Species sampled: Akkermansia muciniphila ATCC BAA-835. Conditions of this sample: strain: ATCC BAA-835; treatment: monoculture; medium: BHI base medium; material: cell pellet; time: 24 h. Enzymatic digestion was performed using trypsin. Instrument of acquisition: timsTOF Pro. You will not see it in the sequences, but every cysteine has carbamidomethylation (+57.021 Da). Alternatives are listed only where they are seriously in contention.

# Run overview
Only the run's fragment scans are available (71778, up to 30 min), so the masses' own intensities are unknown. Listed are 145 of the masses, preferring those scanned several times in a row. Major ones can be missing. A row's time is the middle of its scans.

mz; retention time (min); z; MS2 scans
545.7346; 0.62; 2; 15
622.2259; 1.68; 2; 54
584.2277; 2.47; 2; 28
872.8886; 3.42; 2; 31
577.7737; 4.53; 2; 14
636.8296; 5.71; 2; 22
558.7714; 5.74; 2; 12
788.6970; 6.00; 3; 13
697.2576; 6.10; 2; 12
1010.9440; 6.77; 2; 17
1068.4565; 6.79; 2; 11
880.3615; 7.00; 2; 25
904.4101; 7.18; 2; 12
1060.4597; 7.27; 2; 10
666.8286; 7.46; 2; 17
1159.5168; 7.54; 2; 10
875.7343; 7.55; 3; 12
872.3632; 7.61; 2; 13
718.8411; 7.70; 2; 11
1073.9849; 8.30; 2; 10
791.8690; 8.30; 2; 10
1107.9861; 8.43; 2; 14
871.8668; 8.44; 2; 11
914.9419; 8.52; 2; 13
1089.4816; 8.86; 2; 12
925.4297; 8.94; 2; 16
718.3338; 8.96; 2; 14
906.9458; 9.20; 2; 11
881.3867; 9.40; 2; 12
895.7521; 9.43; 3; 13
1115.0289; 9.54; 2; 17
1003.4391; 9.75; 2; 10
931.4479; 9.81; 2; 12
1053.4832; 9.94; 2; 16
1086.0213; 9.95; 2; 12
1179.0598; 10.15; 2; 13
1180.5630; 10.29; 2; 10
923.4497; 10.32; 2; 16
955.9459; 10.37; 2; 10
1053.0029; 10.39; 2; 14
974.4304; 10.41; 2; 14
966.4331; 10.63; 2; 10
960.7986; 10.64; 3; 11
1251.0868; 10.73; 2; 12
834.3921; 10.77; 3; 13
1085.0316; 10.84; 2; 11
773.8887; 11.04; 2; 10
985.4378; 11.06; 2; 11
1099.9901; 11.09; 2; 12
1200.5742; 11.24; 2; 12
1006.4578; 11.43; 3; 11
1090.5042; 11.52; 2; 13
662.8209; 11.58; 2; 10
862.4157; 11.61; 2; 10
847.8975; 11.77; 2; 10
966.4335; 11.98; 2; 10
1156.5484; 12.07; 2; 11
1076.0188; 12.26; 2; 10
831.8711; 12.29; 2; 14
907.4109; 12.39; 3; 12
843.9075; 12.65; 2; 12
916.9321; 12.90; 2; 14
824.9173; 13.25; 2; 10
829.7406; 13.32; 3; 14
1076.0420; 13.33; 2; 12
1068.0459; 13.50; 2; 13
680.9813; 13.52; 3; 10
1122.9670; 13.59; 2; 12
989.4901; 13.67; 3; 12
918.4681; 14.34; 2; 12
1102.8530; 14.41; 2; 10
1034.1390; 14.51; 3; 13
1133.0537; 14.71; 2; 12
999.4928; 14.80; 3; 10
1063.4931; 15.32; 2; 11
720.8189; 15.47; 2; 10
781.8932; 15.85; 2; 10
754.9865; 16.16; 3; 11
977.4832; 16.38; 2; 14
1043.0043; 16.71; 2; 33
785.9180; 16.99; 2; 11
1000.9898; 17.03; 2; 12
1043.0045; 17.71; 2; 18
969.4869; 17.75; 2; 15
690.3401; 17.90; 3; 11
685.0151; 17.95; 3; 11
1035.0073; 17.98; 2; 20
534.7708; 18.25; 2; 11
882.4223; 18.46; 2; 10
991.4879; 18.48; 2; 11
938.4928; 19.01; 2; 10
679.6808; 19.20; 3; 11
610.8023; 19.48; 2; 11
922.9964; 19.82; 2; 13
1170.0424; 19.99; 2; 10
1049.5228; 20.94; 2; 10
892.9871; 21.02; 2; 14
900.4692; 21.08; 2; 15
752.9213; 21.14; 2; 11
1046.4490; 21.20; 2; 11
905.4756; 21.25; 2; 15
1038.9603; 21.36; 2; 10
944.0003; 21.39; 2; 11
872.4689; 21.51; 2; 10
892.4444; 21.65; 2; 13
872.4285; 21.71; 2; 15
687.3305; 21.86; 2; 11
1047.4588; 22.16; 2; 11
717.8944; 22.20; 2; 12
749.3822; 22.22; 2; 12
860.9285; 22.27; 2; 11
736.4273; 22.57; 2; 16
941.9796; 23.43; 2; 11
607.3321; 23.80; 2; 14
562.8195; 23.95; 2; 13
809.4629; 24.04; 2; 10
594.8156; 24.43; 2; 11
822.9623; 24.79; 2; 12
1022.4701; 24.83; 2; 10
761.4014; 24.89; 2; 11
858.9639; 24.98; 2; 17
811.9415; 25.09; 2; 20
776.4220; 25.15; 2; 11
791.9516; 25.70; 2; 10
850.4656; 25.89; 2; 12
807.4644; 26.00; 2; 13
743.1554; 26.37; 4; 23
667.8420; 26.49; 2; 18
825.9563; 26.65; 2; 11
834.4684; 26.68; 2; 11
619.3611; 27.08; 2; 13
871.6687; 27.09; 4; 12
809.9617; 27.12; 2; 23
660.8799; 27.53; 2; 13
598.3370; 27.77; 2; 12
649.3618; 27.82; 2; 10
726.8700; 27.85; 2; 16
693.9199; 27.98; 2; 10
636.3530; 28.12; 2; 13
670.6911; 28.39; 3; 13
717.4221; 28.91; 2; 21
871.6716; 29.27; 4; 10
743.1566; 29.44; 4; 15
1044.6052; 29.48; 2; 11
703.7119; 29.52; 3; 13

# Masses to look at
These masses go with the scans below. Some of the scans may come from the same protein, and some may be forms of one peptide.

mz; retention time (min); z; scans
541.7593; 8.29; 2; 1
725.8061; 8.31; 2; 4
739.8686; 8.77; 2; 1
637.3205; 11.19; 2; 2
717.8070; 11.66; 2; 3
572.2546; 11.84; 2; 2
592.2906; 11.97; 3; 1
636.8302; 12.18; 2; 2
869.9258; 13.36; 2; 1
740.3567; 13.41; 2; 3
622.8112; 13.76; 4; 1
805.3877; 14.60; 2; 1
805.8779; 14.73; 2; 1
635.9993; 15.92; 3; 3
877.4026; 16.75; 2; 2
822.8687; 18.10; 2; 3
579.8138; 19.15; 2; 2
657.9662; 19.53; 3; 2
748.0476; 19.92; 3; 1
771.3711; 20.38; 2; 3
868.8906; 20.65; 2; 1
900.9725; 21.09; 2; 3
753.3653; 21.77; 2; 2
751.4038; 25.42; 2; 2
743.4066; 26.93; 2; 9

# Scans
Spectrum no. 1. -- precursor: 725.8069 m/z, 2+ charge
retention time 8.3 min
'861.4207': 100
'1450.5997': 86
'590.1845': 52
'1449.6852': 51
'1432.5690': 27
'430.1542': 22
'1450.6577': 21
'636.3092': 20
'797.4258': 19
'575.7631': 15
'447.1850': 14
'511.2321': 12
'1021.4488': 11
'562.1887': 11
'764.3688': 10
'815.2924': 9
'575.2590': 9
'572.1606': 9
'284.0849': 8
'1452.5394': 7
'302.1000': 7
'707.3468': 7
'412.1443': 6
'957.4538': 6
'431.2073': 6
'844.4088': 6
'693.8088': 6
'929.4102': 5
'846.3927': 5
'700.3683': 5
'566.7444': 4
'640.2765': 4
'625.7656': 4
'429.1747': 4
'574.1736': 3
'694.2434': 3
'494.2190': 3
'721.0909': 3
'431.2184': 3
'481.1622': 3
Fragment matches: y8 861.4207 | precursor 1450.5997 | b5 590.1845 | b4 430.1542 | y5 636.3092 | y8-CH4SO 797.4258 | y9++ 511.2321 | y9 1021.4488 | a5 562.1887 | y7 764.3688 | b8 815.2924 | y10++ 575.2590 | b3-H2O 284.0849 | b3 302.1000 | y6 707.3468 | b4-H2O 412.1443 | y9-CH4SO 957.4538 | y7-CH4SO 700.3683 | y10-NH3++ 566.7444 | y8++ 431.2184
Sequence: DGEQCPGASM[Oxidation]NLR (0.99)
From: 2-isopropylmalate synthase (leuA, B2ULC1)

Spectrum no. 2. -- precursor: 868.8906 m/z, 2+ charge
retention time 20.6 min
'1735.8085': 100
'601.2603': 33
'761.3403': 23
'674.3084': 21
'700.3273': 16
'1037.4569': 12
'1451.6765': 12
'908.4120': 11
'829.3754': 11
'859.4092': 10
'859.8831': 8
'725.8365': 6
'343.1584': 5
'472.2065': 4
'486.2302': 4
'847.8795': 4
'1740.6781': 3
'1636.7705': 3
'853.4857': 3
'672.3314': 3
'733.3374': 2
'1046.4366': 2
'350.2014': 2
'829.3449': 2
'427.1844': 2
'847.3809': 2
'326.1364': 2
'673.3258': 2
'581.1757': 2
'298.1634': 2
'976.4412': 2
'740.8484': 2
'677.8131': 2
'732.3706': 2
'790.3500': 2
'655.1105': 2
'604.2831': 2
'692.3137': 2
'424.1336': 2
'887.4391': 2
Fragment matches: b5 601.2603 | y7 761.3403 | y6 674.3084 | b6 700.3273 | y9 1037.4569 | y8 908.4120 | b7 829.3754 | precursor-H2O++ 859.8831 | internal VQD 343.1584 | internal QDVE 472.2065 | b4 486.2302 | a6 672.3314 | b9-NH3 1046.4366 | b8 976.4412
Sequence: [Gln->pyro-Glu]-QFVQDVEFSPEDASR (0.90)
From: 2-isopropylmalate synthase (leuA, B2ULC1)

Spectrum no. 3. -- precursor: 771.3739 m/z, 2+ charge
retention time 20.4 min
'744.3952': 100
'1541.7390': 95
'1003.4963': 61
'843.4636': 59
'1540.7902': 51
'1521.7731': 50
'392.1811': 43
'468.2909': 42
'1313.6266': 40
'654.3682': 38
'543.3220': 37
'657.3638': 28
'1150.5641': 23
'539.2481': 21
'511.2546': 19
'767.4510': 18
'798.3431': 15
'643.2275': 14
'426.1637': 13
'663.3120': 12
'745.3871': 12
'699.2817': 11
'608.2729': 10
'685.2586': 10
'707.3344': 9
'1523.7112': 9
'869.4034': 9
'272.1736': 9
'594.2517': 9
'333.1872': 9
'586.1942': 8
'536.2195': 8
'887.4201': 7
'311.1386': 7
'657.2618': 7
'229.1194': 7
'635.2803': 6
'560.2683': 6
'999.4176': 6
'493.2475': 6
Fragment matches: y7 744.3952 | precursor 1541.7390 | y9 1003.4963 | y8 843.4636 | b3 392.1811 | y11 1313.6266 | y5 543.3220 | y6 657.3638 | y10 1150.5641 | b4 539.2481 | a4 511.2546 | b6 798.3431 | internal DYF 426.1637 | b5 699.2817 | y3 333.1872 | internal DYFC 586.1942 | internal YF 311.1386 | b2 229.1194 | b8 999.4176 | y9-H2O++ 493.2475
Sequence: IDYFCVSNPLASR (0.99)
From: Exodeoxyribonuclease III Xth (Amuc_0958, B2UQQ5)

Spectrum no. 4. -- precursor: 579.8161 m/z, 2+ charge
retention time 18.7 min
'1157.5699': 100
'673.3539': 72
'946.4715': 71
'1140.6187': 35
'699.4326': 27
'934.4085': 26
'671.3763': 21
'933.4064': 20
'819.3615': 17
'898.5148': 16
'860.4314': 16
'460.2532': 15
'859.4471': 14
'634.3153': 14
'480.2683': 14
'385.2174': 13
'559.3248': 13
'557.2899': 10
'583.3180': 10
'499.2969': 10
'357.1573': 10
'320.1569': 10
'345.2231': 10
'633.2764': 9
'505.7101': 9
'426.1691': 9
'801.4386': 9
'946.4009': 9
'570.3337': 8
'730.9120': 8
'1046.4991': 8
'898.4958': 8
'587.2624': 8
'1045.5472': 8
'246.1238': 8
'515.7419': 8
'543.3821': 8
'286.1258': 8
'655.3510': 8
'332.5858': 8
Fragment matches: y6 673.3539 | y8 946.4715 | y4 460.2532 | y7 859.4471 | y5 559.3248 | y3 345.2231 | y9 1045.5472
Sequence: LVSWNVN[Deamidated]GLR (0.98)
From: Exodeoxyribonuclease III Xth (Amuc_0958, B2UQQ5)

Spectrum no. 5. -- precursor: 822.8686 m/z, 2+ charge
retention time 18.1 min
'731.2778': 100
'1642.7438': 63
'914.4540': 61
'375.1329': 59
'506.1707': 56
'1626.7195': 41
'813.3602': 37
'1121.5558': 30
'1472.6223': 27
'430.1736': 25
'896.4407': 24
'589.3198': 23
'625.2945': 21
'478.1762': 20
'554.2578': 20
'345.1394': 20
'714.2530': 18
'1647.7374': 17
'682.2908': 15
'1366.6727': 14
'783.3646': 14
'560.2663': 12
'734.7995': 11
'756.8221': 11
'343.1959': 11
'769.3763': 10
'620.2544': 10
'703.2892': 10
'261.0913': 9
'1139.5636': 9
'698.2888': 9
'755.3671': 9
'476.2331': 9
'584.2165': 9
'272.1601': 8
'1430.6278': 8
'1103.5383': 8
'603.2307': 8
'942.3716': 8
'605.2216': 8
Fragment matches: b6 731.2778 | y9 914.4540 | b3 375.1329 | b4 506.1707 | y11-H2O 1121.5558 | y9-H2O 896.4407 | y6 589.3198 | internal PNNLDA 625.2945 | a4 478.1762 | internal PNNLD 554.2578 | internal DAGT 345.1394 | b6-NH3 714.2530 | y4-H2O 343.1959 | a6 703.2892 | b2 261.0913 | y11 1139.5636 | y5 476.2331 | y3-H2O 272.1601 | b5 603.2307 | b8 942.3716
Sequence: MENMPQPNNLDAGTI (0.99)
From: 2-isopropylmalate synthase (leuA, B2ULC1)

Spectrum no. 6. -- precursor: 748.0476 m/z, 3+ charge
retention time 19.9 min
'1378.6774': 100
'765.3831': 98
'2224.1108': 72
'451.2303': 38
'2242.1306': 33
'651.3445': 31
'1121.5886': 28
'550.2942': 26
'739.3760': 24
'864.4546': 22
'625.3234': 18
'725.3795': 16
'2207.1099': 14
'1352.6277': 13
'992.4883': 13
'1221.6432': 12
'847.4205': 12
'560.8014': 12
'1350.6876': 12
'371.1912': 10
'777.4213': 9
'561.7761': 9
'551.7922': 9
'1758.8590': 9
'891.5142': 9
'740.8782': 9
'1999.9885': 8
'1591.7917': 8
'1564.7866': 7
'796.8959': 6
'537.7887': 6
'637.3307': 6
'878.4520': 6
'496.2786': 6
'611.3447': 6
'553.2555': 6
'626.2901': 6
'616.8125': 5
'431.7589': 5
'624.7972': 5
Fragment matches: b12 1378.6774 | y6 765.3831 | y3 451.2303 | precursor 2242.1306 | y5 651.3445 | y4 550.2942 | b13++ 739.3760 | y7 864.4546 | b11++ 625.3234 | y11 1352.6277 | y7-NH3 847.4205 | b10++ 560.8014 | a12 1350.6876 | b3 371.1912 | b7 777.4213 | y9++ 561.7761 | b10-H2O++ 551.7922 | y15 1758.8590 | y17 1999.9885 | b14 1591.7917 | y13 1564.7866 | b9++ 496.2786 | y9-NH3++ 553.2555 | y10++ 626.2901 | b11-NH3++ 616.8125
Sequence: LEQLGHVLTEEEVNTVFER (0.99)
From: 2-isopropylmalate synthase (leuA, B2ULC1)

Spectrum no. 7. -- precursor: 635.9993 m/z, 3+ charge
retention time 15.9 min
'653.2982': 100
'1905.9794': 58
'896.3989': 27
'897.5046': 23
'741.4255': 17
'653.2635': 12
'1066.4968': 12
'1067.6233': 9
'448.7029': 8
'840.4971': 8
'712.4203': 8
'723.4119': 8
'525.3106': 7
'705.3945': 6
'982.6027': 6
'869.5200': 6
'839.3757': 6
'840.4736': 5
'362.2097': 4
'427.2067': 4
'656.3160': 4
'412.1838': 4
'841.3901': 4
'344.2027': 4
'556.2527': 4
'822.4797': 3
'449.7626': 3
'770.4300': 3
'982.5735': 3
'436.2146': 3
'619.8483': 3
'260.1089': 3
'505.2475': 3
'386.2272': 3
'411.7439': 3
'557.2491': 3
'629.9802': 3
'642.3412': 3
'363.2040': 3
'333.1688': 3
Fragment matches: y5 653.2982 | precursor 1905.9794 | y7 896.3989 | b9 897.5046 | b7 741.4255 | y9 1066.4968 | b11 1067.6233 | y7++ 448.7029 | b8 840.4971 | b7-H2O 723.4119 | b11-H2O++ 525.3106 | a9 869.5200 | y6 839.3757 | b7-H2O++ 362.2097 | y3 427.2067 | y4 556.2527 | b8-H2O 822.4797 | y8++ 505.2475 | b8-H2O++ 411.7439
Sequence: VRPLSTSVGIGWPEHDR (0.99)
From: Exodeoxyribonuclease III Xth (Amuc_0958, B2UQQ5)

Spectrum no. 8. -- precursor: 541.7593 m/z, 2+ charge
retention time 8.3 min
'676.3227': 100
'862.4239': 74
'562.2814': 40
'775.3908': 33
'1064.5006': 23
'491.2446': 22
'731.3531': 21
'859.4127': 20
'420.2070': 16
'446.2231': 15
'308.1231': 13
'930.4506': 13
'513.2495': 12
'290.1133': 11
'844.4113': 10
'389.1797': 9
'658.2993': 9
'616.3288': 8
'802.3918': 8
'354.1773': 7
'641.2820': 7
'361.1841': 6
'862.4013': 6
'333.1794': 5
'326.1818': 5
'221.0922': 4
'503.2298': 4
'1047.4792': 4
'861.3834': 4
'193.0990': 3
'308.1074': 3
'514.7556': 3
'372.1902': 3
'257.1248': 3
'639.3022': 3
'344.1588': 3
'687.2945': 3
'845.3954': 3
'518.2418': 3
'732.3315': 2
Fragment matches: y7 676.3227 | y9 862.4239 | y6 562.2814 | y8 775.3908 | y5 491.2446 | y4 420.2070 | b3 308.1231 | y10++ 513.2495 | b3-H2O 290.1133 | y9-H2O 844.4113 | b4-H2O 389.1797 | y3 333.1794 | b2 221.0922 | a2 193.0990 | internal NAA 257.1248 | y9-NH3 845.3954 | b8-H2O 732.3315
Sequence: GYSVNAASEGK (0.99)
From: 2-isopropylmalate synthase (leuA, B2ULC1)

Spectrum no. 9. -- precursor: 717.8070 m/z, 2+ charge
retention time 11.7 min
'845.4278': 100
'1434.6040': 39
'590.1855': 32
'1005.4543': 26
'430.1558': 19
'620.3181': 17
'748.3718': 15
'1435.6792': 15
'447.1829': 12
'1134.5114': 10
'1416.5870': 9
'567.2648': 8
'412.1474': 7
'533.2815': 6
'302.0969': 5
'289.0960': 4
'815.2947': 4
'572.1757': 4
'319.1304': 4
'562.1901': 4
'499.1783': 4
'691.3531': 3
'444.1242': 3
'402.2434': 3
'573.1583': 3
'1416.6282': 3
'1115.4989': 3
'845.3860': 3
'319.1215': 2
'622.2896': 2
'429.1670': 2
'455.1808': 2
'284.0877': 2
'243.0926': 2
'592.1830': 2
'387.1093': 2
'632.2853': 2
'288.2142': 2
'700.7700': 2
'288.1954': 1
Compared with scan 1, the neutral mass is about 16.00 Da lighter. Shared peaks include scan 1's b3, b4, b5 and b8. Shifted by that mass: scan 1's y5 to 620.3181, y6 to 691.3531, y7 to 748.3718, y8 to 845.4278, y9 to 1005.4543.
Fragment matches: y8 845.4278 | precursor 1434.6040 | b5 590.1855 | y9 1005.4543 | b4 430.1558 | y5 620.3181 | y7 748.3718 | y10++ 567.2648 | b4-H2O 412.1474 | y4 533.2815 | b3 302.0969 | internal QC 289.0960 | b8 815.2947 | b5-H2O 572.1757 | a5 562.1901 | y6 691.3531 | y3 402.2434 | b5-NH3 573.1583 | y10-H2O 1115.4989 | b3-H2O 284.0877
Sequence: DGEQCPGASMNLR (0.99)
From: 2-isopropylmalate synthase (leuA, B2ULC1)

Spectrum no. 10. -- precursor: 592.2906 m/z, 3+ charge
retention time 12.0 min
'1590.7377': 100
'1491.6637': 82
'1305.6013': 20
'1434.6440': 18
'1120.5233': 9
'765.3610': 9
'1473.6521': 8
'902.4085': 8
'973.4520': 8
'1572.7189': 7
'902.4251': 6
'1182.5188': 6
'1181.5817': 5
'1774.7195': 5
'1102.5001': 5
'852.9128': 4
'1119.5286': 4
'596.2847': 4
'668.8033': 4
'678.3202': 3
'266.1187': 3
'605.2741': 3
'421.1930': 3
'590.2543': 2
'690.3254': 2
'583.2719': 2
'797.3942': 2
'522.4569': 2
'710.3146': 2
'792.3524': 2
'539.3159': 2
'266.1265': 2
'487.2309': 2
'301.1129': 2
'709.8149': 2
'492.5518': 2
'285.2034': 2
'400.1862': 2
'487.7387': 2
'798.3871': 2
Fragment matches: y15 1590.7377 | y14 1491.6637 | y12 1305.6013 | y13 1434.6440 | y10 1120.5233 | y7 765.3610 | y14-H2O 1473.6521 | y9 973.4520 | y15-H2O 1572.7189 | y8 902.4251 | y11++ 596.2847 | y3 421.1930 | y9++ 487.2309 | internal GEN 301.1129
Sequence: AIVGENAFAHSSGIHQH (0.99)
From: 2-isopropylmalate synthase (leuA, B2ULC1)

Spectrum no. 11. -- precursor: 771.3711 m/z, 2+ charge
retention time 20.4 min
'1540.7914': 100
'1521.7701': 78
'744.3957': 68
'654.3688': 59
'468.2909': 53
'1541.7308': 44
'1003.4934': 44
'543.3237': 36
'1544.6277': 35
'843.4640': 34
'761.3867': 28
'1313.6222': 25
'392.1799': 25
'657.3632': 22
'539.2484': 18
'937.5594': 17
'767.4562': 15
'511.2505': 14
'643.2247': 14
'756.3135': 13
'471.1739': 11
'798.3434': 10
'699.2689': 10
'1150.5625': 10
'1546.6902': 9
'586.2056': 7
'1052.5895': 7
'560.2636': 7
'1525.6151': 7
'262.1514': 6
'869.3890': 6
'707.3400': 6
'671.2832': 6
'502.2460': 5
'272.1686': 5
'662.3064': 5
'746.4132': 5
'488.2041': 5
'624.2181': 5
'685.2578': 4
The same precursor as scan 3 and at about the same time. The peaks in common include scan 3's b6, y5, y6, y7, y8, y9, y10 and y11.
Fragment matches: y7 744.3957 | precursor 1541.7308 | y9 1003.4934 | y5 543.3237 | y8 843.4640 | y11 1313.6222 | b3 392.1799 | y6 657.3632 | b4 539.2484 | a4 511.2505 | b6 798.3434 | b5 699.2689 | y10 1150.5625 | y2 262.1514 | a5 671.2832 | y9++ 502.2460
Sequence: IDYFCVSNPLASR (0.99)
From: Exodeoxyribonuclease III Xth (Amuc_0958, B2UQQ5)
Looks chimeric with: QSGNTDGLIWPVPR (2+, m/z 770.40): y2 272.1686 | y4 468.2909 | b5 488.2041 | y5 654.3688 | y6 767.4562 | y8 937.5594 | y9 1052.5895

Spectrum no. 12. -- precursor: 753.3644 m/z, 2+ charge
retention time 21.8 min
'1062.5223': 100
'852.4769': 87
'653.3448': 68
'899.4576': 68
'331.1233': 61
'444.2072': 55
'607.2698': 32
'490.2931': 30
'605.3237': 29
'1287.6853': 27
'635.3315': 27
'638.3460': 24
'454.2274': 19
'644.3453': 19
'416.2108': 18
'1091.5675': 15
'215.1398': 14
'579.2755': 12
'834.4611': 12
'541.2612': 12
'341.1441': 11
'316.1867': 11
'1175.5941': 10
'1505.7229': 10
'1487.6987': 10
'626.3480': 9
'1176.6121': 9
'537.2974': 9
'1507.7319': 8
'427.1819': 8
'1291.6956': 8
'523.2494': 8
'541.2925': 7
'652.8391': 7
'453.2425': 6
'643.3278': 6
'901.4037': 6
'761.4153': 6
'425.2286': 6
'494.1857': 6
Fragment matches: y8 1062.5223 | y7 899.4576 | b3 331.1233 | b4 444.2072 | b5 607.2698 | y4 490.2931 | y5 605.3237 | a4 416.2108 | internal TL 215.1398 | a5 579.2755 | internal TTL 316.1867 | y9 1175.5941 | precursor 1505.7229 | b4-NH3 427.1819 | y8-NH3++ 523.2494 | y10-H2O++ 643.3278 | b7 901.4037
Sequence: SDQIYFFDTTLR (0.90)
From: 2-isopropylmalate synthase (leuA, B2ULC1)

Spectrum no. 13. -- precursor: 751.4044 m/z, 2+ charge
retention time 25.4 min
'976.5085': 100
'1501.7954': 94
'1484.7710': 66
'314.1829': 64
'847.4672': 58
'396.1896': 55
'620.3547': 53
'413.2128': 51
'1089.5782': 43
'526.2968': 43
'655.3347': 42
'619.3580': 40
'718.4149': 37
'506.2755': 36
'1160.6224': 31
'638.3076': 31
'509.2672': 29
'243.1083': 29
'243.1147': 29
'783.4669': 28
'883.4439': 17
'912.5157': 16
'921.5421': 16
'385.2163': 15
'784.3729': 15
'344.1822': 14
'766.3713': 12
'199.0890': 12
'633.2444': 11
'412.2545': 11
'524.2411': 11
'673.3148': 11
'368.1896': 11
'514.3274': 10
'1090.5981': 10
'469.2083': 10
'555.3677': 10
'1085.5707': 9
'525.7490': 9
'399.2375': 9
Fragment matches: y8 976.5085 | precursor 1501.7954 | y7 847.4672 | b5-NH3 396.1896 | b5 413.2128 | y9 1089.5782 | b6 526.2968 | b7 655.3347 | y5 619.3580 | y6 718.4149 | y4 506.2755 | y10 1160.6224 | b7-NH3 638.3076 | b6-NH3 509.2672 | b3 243.1083 | y7-CH4SO 783.4669 | b9 883.4439 | y8-CH4SO 912.5157 | a5 385.2163 | b8 784.3729 | b8-H2O 766.3713
Sequence: AGNVALEEVIM[Oxidation]ALR (0.99)
From: 2-isopropylmalate synthase (leuA, B2ULC1)

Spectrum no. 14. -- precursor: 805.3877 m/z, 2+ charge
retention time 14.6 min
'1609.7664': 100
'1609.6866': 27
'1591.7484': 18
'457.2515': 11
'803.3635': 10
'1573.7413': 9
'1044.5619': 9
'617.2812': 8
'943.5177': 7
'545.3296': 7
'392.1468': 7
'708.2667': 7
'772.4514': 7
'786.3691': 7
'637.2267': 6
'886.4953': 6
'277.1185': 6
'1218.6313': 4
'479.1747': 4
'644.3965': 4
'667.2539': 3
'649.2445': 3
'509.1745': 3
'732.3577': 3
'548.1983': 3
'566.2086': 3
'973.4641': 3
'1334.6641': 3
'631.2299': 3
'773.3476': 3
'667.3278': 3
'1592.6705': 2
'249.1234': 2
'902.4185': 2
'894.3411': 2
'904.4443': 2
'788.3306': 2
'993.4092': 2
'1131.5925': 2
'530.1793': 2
Fragment matches: precursor 1609.7664 | y11 1044.5619 | y10 943.5177 | y5 545.3296 | b3 392.1468 | y8 772.4514 | y9 886.4953 | b2 277.1185 | y13 1218.6313 | b4 479.1747 | y6 644.3965 | b6 667.2539 | b6-H2O 649.2445 | b5-H2O 548.1983 | b5 566.2086 | y14++ 667.3278 | a2 249.1234 | y12 1131.5925
Sequence: FEDSSTGNGAVDAVIK (0.99)
From: 2-isopropylmalate synthase (leuA, B2ULC1)
Looks chimeric with: TMM[Oxidation]EQAVWCPANR (2+, m/z 805.35): y4 457.2515 | b4 509.1745 | y5 617.2812 | b5 637.2267 | b6 708.2667 | y6 803.3635 | y8 973.4641 | b8 993.4092

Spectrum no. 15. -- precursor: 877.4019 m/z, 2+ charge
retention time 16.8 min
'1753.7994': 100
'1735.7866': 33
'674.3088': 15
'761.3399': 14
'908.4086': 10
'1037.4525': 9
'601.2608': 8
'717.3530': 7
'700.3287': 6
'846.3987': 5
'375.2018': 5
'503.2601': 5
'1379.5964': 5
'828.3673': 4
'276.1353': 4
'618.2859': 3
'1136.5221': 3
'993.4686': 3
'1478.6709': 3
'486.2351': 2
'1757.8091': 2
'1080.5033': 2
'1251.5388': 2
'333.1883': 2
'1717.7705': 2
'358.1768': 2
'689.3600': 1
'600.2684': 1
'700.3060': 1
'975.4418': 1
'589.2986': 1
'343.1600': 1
Relative to scan 2, this peptide measures about 17.02 Da heavier. Recurring here: scan 2's y6, y7, y8 and y9. Shifted by that mass: scan 2's b4 to 503.2601, b5 to 618.2859, b6 to 717.3530, b7 to 846.3987, b8 to 993.4686.
Fragment matches: precursor 1753.7994 | y6 674.3088 | y7 761.3399 | y8 908.4086 | y9 1037.4525 | b5-NH3 601.2608 | b6 717.3530 | b6-NH3 700.3287 | b7 846.3987 | b3 375.2018 | b4 503.2601 | y12 1379.5964 | b2 276.1353 | b5 618.2859 | y10 1136.5221 | b8 993.4686 | y13 1478.6709 | b4-NH3 486.2351 | b9 1080.5033 | y11 1251.5388 | y3 333.1883 | b3-NH3 358.1768 | a6 689.3600 | internal VQD 343.1600
Sequence: QFVQDVEFSPEDASR (0.99)
From: 2-isopropylmalate synthase (leuA, B2ULC1)

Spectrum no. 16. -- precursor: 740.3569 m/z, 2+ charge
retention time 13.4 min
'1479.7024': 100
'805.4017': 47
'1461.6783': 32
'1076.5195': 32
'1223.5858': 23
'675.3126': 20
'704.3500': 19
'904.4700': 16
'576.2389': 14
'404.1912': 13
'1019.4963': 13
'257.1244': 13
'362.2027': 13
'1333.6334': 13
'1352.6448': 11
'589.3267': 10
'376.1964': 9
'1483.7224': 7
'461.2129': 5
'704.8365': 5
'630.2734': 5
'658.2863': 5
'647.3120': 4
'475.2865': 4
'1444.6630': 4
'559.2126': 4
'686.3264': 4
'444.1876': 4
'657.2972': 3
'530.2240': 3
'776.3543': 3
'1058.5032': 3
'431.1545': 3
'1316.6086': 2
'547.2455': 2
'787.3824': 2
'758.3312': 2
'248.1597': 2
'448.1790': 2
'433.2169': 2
Fragment matches: precursor 1479.7024 | y7 805.4017 | y10 1076.5195 | y11 1223.5858 | b7 675.3126 | y6 704.3500 | y8 904.4700 | b6 576.2389 | b4 404.1912 | y9 1019.4963 | b3 257.1244 | y3 362.2027 | y12-H2O 1333.6334 | y5 589.3267 | a4 376.1964 | b5 461.2129 | y13++ 704.8365 | b7-NH3 658.2863 | a7 647.3120 | y4 475.2865 | b6-NH3 559.2126 | b5-NH3 444.1876 | b7-H2O 657.2972 | b8 776.3543 | y10-H2O 1058.5032 | y2 248.1597 | internal QFGD 448.1790 | a5 433.2169
Sequence: AGQFGDVTDNINTK (0.99)
From: 2-isopropylmalate synthase (leuA, B2ULC1)

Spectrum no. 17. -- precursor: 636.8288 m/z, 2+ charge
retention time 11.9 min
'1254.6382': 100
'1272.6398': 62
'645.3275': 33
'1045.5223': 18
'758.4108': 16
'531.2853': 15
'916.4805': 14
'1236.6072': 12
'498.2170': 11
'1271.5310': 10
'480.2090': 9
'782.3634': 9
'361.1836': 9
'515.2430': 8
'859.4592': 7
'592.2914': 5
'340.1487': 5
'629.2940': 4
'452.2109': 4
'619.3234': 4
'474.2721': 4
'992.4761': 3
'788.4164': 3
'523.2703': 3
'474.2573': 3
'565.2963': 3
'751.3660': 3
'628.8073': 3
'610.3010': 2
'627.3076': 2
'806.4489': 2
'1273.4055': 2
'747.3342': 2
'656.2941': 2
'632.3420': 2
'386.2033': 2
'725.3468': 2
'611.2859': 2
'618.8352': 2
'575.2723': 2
Fragment matches: precursor 1272.6398 | y6 645.3275 | y10 1045.5223 | y7 758.4108 | y5 531.2853 | y9 916.4805 | b5-NH3 498.2170 | b8-NH3 782.3634 | y3 361.1836 | b5 515.2430 | y8 859.4592 | b3-NH3 340.1487 | y10++ 523.2703 | internal GTIN 386.2033 | b7-NH3 725.3468
Sequence: QVEGTINGIGER (0.99)
From: 2-isopropylmalate synthase (leuA, B2ULC1)

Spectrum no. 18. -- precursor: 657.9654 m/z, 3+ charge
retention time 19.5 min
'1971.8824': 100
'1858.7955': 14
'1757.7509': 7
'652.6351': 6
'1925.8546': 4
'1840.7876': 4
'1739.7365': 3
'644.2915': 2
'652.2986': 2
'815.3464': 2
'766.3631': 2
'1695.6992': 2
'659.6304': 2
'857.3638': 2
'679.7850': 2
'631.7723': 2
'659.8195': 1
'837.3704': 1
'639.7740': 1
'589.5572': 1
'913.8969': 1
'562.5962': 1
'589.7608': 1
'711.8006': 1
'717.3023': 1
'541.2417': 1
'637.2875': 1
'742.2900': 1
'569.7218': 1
Fragment matches: no assignments
Sequence: unknown

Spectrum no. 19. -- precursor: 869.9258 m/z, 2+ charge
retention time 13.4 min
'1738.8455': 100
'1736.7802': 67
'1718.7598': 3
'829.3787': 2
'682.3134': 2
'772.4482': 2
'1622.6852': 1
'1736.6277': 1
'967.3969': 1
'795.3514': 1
Fragment matches: precursor 1738.8455 | y8 772.4482 | b9 967.3969 | b7 795.3514
Sequence: KFEDSSTGN[Deamidated]GAVDAVIK (0.60)
From: 2-isopropylmalate synthase (leuA, B2ULC1), if the peptide is right

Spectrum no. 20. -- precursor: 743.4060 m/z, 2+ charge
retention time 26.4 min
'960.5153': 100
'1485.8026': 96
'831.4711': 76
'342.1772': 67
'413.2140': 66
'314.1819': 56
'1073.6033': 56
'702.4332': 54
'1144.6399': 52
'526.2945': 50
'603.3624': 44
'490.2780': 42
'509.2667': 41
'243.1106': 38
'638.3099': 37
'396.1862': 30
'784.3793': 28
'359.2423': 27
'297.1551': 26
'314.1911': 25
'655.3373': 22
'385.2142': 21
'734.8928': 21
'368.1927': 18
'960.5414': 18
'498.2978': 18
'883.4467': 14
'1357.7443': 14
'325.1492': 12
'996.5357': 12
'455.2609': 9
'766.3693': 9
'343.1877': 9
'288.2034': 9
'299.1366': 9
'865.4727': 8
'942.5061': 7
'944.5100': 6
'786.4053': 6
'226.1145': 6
Compared with scan 13, this peptide measures about 16.00 Da lighter. The peaks in common include that scan's b3, b5, b6, b7, b8 and b9. Shifted by that mass: that scan's y4 to 490.2780, y5 to 603.3624, y6 to 702.4332, y7 to 831.4711, y8 to 960.5153.
Fragment matches: y8 960.5153 | precursor 1485.8026 | y7 831.4711 | b4 342.1772 | b5 413.2140 | a4 314.1819 | y9 1073.6033 | y6 702.4332 | y10 1144.6399 | b6 526.2945 | y5 603.3624 | y4 490.2780 | b6-NH3 509.2667 | b3 243.1106 | b7-NH3 638.3099 | b5-NH3 396.1862 | b8 784.3793 | y3 359.2423 | b7 655.3373 | precursor-NH3++ 734.8928 | b9 883.4467 | y12 1357.7443 | b4-NH3 325.1492 | b10 996.5357 | b8-H2O 766.3693 | y2 288.2034 | y8-H2O 942.5061
Sequence: AGNVALEEVIMALR (0.99)
From: 2-isopropylmalate synthase (leuA, B2ULC1)

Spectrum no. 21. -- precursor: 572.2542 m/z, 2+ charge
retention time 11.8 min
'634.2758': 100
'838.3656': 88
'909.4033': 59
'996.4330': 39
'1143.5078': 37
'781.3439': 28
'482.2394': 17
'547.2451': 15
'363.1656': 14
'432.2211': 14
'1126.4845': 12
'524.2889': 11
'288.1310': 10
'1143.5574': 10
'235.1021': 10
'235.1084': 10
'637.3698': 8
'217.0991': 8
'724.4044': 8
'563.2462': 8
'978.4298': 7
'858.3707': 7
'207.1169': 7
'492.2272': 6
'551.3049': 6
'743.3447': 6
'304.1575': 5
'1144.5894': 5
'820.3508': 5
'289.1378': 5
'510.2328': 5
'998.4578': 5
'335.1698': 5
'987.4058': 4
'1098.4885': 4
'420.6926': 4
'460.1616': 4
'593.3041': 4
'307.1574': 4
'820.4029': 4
Fragment matches: y5 634.2758 | y7 838.3656 | y8 909.4033 | y9 996.4330 | precursor 1143.5078 | y6 781.3439 | a5 482.2394 | y4 547.2451 | b4 363.1656 | y3 432.2211 | b3-H2O 288.1310 | b2 235.1084 | b2-H2O 217.0991 | precursor-H2O++ 563.2462 | y9-H2O 978.4298 | b5-H2O 492.2272 | y2 304.1575 | y7-H2O 820.3508 | b5 510.2328 | a4 335.1698
Sequence: FSAGFSDQER (0.99)
From: Exodeoxyribonuclease III Xth (Amuc_0958, B2UQQ5)
Looks chimeric with: VRNPGLSMDCADHLK (3+, m/z 571.61): b5 524.2889 | b7 724.4044 | y6 743.3447 | y7 858.3707

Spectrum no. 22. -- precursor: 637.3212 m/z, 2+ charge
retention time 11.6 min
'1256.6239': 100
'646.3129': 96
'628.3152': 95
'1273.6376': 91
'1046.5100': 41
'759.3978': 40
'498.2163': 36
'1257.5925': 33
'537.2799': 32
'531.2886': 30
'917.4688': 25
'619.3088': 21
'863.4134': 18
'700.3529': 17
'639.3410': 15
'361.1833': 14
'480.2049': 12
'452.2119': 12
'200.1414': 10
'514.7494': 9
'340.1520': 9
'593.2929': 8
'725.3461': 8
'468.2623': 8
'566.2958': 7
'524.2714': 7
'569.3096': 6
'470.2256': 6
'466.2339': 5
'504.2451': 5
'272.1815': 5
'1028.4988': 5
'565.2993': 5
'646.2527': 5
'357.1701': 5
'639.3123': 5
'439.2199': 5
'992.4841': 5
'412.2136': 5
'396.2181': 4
Against scan 17, the neutral mass is about 0.98 Da heavier. Recurring here: scan 17's y3 and y5. Shifted by that mass: scan 17's y6 to 646.3129, y7 to 759.3978, y9 to 917.4688, y10 to 1046.5100.
Fragment matches: y6 646.3129 | precursor-H2O++ 628.3152 | precursor 1273.6376 | y10 1046.5100 | y7 759.3978 | b5-NH3 498.2163 | y5 531.2886 | y9 917.4688 | y3 361.1833 | a2 200.1414 | y10-H2O++ 514.7494 | b3-NH3 340.1520 | b7-H2O 725.3461 | y10-H2O 1028.4988
Sequence: QVEGTIN[Deamidated]GIGER (0.99)
From: 2-isopropylmalate synthase (leuA, B2ULC1)

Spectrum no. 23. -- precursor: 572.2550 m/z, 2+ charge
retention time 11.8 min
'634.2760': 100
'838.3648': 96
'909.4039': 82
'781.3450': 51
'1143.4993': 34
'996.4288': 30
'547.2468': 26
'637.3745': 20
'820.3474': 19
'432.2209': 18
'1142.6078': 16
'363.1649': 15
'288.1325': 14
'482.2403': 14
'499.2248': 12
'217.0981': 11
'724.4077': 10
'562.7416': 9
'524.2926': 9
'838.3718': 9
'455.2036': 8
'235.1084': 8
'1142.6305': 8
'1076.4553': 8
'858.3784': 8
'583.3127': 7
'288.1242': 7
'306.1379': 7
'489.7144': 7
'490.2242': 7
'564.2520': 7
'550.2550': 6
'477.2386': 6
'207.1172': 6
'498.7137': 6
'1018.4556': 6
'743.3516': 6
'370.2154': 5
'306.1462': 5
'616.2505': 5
The same precursor as scan 21 and at about the same time. The peaks in common include that scan's b4, y3, y4, y5, y6, y7, y8 and y9.
Fragment matches: y5 634.2760 | y8 909.4039 | y6 781.3450 | precursor 1143.4993 | y9 996.4288 | y4 547.2468 | y7-H2O 820.3474 | y3 432.2209 | b4 363.1649 | b3-H2O 288.1325 | b2-H2O 217.0981 | y7 838.3718 | y8++ 455.2036 | b2 235.1084 | y9-H2O++ 489.7144 | y9++ 498.7137 | b3 306.1462
Sequence: FSAGFSDQER (0.99)
From: Exodeoxyribonuclease III Xth (Amuc_0958, B2UQQ5)
Looks chimeric with: VRNPGLSMDCADHLK (3+, m/z 571.61): b5 524.2926 | b6 637.3745 | b7 724.4077 | y6 743.3516 | y7 858.3784

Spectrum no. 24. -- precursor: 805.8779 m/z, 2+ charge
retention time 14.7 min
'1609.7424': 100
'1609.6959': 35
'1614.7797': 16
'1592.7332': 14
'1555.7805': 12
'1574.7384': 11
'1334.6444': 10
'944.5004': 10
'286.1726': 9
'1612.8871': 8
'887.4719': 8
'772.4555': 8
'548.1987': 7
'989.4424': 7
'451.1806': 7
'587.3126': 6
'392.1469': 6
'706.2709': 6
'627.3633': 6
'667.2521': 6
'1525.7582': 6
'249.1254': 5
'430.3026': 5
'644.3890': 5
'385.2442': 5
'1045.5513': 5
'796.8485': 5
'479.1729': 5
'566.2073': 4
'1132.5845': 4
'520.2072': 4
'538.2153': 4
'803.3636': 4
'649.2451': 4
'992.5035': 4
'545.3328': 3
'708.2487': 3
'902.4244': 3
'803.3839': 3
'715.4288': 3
Against scan 14, the neutral mass is about 0.98 Da heavier. Shared peaks include scan 14's b3, b4, b5, b6, y5, y6 and y8. Moved by the same mass: scan 14's y9 to 887.4719, y10 to 944.5004, y11 to 1045.5513, y12 to 1132.5845.
Fragment matches: y14 1334.6444 | y10 944.5004 | y9 887.4719 | y8 772.4555 | b5-H2O 548.1987 | a4 451.1806 | b3 392.1469 | b7-H2O 706.2709 | y6-NH3 627.3633 | b6 667.2521 | a2 249.1254 | y4 430.3026 | y6 644.3890 | y11 1045.5513 | b4 479.1729 | b5 566.2073 | y12 1132.5845 | a5 538.2153 | b6-H2O 649.2451 | y5 545.3328 | y7 715.4288
Sequence: FEDSSTGN[Deamidated]GAVDAVIK (0.99)
From: 2-isopropylmalate synthase (leuA, B2ULC1)

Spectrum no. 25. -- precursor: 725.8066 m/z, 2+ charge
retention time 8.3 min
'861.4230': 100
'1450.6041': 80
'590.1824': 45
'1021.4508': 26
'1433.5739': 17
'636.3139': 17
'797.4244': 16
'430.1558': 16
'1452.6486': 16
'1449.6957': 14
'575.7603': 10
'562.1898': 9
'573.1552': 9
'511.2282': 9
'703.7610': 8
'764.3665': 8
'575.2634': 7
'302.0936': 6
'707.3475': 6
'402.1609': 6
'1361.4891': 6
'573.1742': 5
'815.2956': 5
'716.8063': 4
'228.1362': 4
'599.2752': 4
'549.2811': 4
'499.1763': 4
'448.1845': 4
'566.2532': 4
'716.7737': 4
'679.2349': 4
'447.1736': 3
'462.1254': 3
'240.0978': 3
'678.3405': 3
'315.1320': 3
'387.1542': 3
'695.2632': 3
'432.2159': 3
The same precursor as scan 1 and at about the same time. Shared peaks include that scan's b8, y5, y6, y7, y8, y9, y9++ and y10++.
Fragment matches: y8 861.4230 | precursor 1450.6041 | b5 590.1824 | y9 1021.4508 | y5 636.3139 | y8-CH4SO 797.4244 | b4 430.1558 | y10++ isotope 575.7603 | a5 562.1898 | b5-NH3 573.1552 | y9++ 511.2282 | y7 764.3665 | y10++ 575.2634 | b3 302.0936 | y6 707.3475 | a4 402.1609 | b8 815.2956 | precursor-H2O++ 716.8063 | y4 549.2811 | y10-H2O++ 566.2532
Sequence: DGEQCPGASM[Oxidation]NLR (0.99)
From: 2-isopropylmalate synthase (leuA, B2ULC1)

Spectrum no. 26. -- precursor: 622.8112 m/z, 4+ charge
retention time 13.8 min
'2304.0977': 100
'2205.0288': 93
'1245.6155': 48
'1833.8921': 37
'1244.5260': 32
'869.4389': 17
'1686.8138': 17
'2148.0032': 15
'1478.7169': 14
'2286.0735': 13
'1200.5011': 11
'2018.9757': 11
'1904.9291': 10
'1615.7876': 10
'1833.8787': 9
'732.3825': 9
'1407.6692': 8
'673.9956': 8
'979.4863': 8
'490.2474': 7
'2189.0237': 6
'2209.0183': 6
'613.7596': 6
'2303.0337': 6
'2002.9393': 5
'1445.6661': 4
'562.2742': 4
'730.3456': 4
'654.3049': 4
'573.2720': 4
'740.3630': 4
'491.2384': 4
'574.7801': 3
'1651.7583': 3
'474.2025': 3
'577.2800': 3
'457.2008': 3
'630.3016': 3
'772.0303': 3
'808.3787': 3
Against scan 10, this peptide measures about 713.37 Da heavier. Shifted by that mass: scan 10's y7 to 1478.7169 (y13 here), y8 to 1615.7876 (y14 here), y9 to 1686.8138 (y15 here), y10 to 1833.8921 (y16 here), y12 to 2018.9757 (y18 here).
Fragment matches: y21 2304.0977 | y20 2205.0288 | y16 1833.8921 | y7 869.4389 | y15 1686.8138 | y19 2148.0032 | y13 1478.7169 | y21-H2O 2286.0735 | y18 2018.9757 | y17 1904.9291 | y14 1615.7876 | y6 732.3825 | y4 562.2742 | b22+++ 772.0303
Sequence: AIVGENAFAHSSGIHQHGILNCR (0.99)
From: 2-isopropylmalate synthase (leuA, B2ULC1)

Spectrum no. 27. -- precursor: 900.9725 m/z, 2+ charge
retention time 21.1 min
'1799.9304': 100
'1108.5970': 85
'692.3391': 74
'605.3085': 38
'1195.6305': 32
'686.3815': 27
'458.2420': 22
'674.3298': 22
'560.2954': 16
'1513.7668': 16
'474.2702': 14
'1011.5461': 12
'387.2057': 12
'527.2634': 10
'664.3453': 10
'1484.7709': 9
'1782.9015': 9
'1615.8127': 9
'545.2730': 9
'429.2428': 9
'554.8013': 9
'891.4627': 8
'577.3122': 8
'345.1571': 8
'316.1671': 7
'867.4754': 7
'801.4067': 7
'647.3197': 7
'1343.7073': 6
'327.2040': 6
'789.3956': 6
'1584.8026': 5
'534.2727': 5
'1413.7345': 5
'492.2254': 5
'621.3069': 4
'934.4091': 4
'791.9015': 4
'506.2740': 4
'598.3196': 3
Fragment matches: no assignments
Sequence: unassigned
Several fragments fit a peptide of similar m/z: LAMAAFSPPLDPAGNTVK (2+, m/z 900.46): b3 316.1671 | b4 387.2057 | b5 458.2420 | b6 605.3085 | y7 686.3815 | b7 692.3391 | b8 789.3956 | y8 801.4067 | y10 1011.5461 | y11 1108.5970 | y12 1195.6305 | y14 1413.7345 | y15 1484.7709 | y16 1615.8127

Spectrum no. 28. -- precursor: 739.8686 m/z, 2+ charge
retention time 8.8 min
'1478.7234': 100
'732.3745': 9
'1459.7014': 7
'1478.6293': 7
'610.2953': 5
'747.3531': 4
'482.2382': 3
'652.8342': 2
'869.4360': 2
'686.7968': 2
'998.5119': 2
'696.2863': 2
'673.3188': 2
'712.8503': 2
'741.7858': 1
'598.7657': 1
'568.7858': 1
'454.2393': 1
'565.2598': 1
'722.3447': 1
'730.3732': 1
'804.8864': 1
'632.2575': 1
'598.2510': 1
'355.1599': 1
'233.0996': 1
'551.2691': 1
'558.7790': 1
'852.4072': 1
Fragment matches: precursor 1478.7234 | y6 732.3745 | b6 610.2953 | b7 747.3531 | b5 482.2382 | y11++ 652.8342 | y7 869.4360 | a5 454.2393 | y7-NH3 852.4072
Sequence: SSGIHQHGILNCR (0.80)
From: 2-isopropylmalate synthase (leuA, B2ULC1), if the peptide is right

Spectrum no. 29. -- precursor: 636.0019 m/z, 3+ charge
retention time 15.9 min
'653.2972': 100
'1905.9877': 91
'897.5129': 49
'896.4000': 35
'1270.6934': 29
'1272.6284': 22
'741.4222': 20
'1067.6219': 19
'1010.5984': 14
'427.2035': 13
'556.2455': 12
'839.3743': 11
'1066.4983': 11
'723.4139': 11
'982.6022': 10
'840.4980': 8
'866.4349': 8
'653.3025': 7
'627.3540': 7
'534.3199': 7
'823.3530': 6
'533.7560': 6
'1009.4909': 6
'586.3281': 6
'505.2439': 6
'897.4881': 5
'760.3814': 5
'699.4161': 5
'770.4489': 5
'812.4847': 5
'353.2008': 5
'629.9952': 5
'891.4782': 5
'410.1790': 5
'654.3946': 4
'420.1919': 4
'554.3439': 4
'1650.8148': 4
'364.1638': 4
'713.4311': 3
Same precursor as scan 7 and at about the same time. Shared peaks include scan 7's b11, y3, y4, y5, y6, y7, y8++ and y9.
Fragment matches: precursor 1905.9877 | b9 897.5129 | y7 896.4000 | b7 741.4222 | b11 1067.6219 | b10 1010.5984 | y3 427.2035 | y4 556.2455 | y6 839.3743 | y9 1066.4983 | b7-H2O 723.4139 | a10 982.6022 | b8 840.4980 | b16++ 866.4349 | y5 653.3025 | b12++ 627.3540 | b11++ 534.3199 | y9++ 533.7560 | y8 1009.4909 | y8++ 505.2439 | precursor-H2O+++ 629.9952 | y3-NH3 410.1790 | b6 654.3946 | y6++ 420.1919 | y15 1650.8148 | internal PEH 364.1638 | a7 713.4311
Sequence: VRPLSTSVGIGWPEHDR (0.99)
From: Exodeoxyribonuclease III Xth (Amuc_0958, B2UQQ5)

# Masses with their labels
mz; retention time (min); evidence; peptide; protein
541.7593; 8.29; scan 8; GYSVNAASEGK; leuA
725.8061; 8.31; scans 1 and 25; DGEQCPGASM[Oxidation]NLR; leuA
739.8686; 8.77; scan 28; SSGIHQHGILNCR (uncertain); leuA, if the peptide is right
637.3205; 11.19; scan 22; QVEGTIN[Deamidated]GIGER; leuA
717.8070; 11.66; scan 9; DGEQCPGASMNLR; leuA
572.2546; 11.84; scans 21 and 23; FSAGFSDQER; Exodeoxyribonuclease III Xth (B2UQQ5)
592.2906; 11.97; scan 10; AIVGENAFAHSSGIHQH; leuA
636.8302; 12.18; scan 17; QVEGTINGIGER; leuA
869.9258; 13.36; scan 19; KFEDSSTGN[Deamidated]GAVDAVIK (uncertain); leuA, if the peptide is right
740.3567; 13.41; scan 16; AGQFGDVTDNINTK; leuA
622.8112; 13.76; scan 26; AIVGENAFAHSSGIHQHGILNCR; leuA
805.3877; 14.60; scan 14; FEDSSTGNGAVDAVIK; leuA
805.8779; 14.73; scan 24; FEDSSTGN[Deamidated]GAVDAVIK; leuA
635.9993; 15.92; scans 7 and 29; VRPLSTSVGIGWPEHDR; Exodeoxyribonuclease III Xth (B2UQQ5)
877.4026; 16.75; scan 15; QFVQDVEFSPEDASR; leuA
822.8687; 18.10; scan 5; MENMPQPNNLDAGTI; leuA
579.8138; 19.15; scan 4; LVSWNVN[Deamidated]GLR; Exodeoxyribonuclease III Xth (B2UQQ5)
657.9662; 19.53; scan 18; unlabelled; -
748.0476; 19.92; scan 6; LEQLGHVLTEEEVNTVFER; leuA
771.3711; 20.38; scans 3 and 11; IDYFCVSNPLASR; Exodeoxyribonuclease III Xth (B2UQQ5)
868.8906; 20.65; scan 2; [Gln->pyro-Glu]-QFVQDVEFSPEDASR; leuA
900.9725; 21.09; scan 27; unlabelled; -
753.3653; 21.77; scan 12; SDQIYFFDTTLR; leuA
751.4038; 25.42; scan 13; AGNVALEEVIM[Oxidation]ALR; leuA
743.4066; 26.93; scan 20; AGNVALEEVIMALR; leuA

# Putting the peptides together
- Scans 1, 2, 5, 6, 8, 9, 10, 12, 13, 14, 15, 16, 17, 20, 22, 24, 25 and 26: 12 peptides of 2-isopropylmalate synthase (leuA, B2ULC1). These scans cover residues 2-26, 132-146, 225-250, 253-266, 288-310, 343-361, 420-435, 449-459 and 504-518 of its 518 residues. Scans 19 and 28 may belong here too.
- Scans 3, 4, 7, 11, 21, 23 and 29: 4 peptides of Exodeoxyribonuclease III Xth (Amuc_0958, B2UQQ5). These scans cover residues 3-12, 73-89, 164-173 and 217-229 of its 253 residues.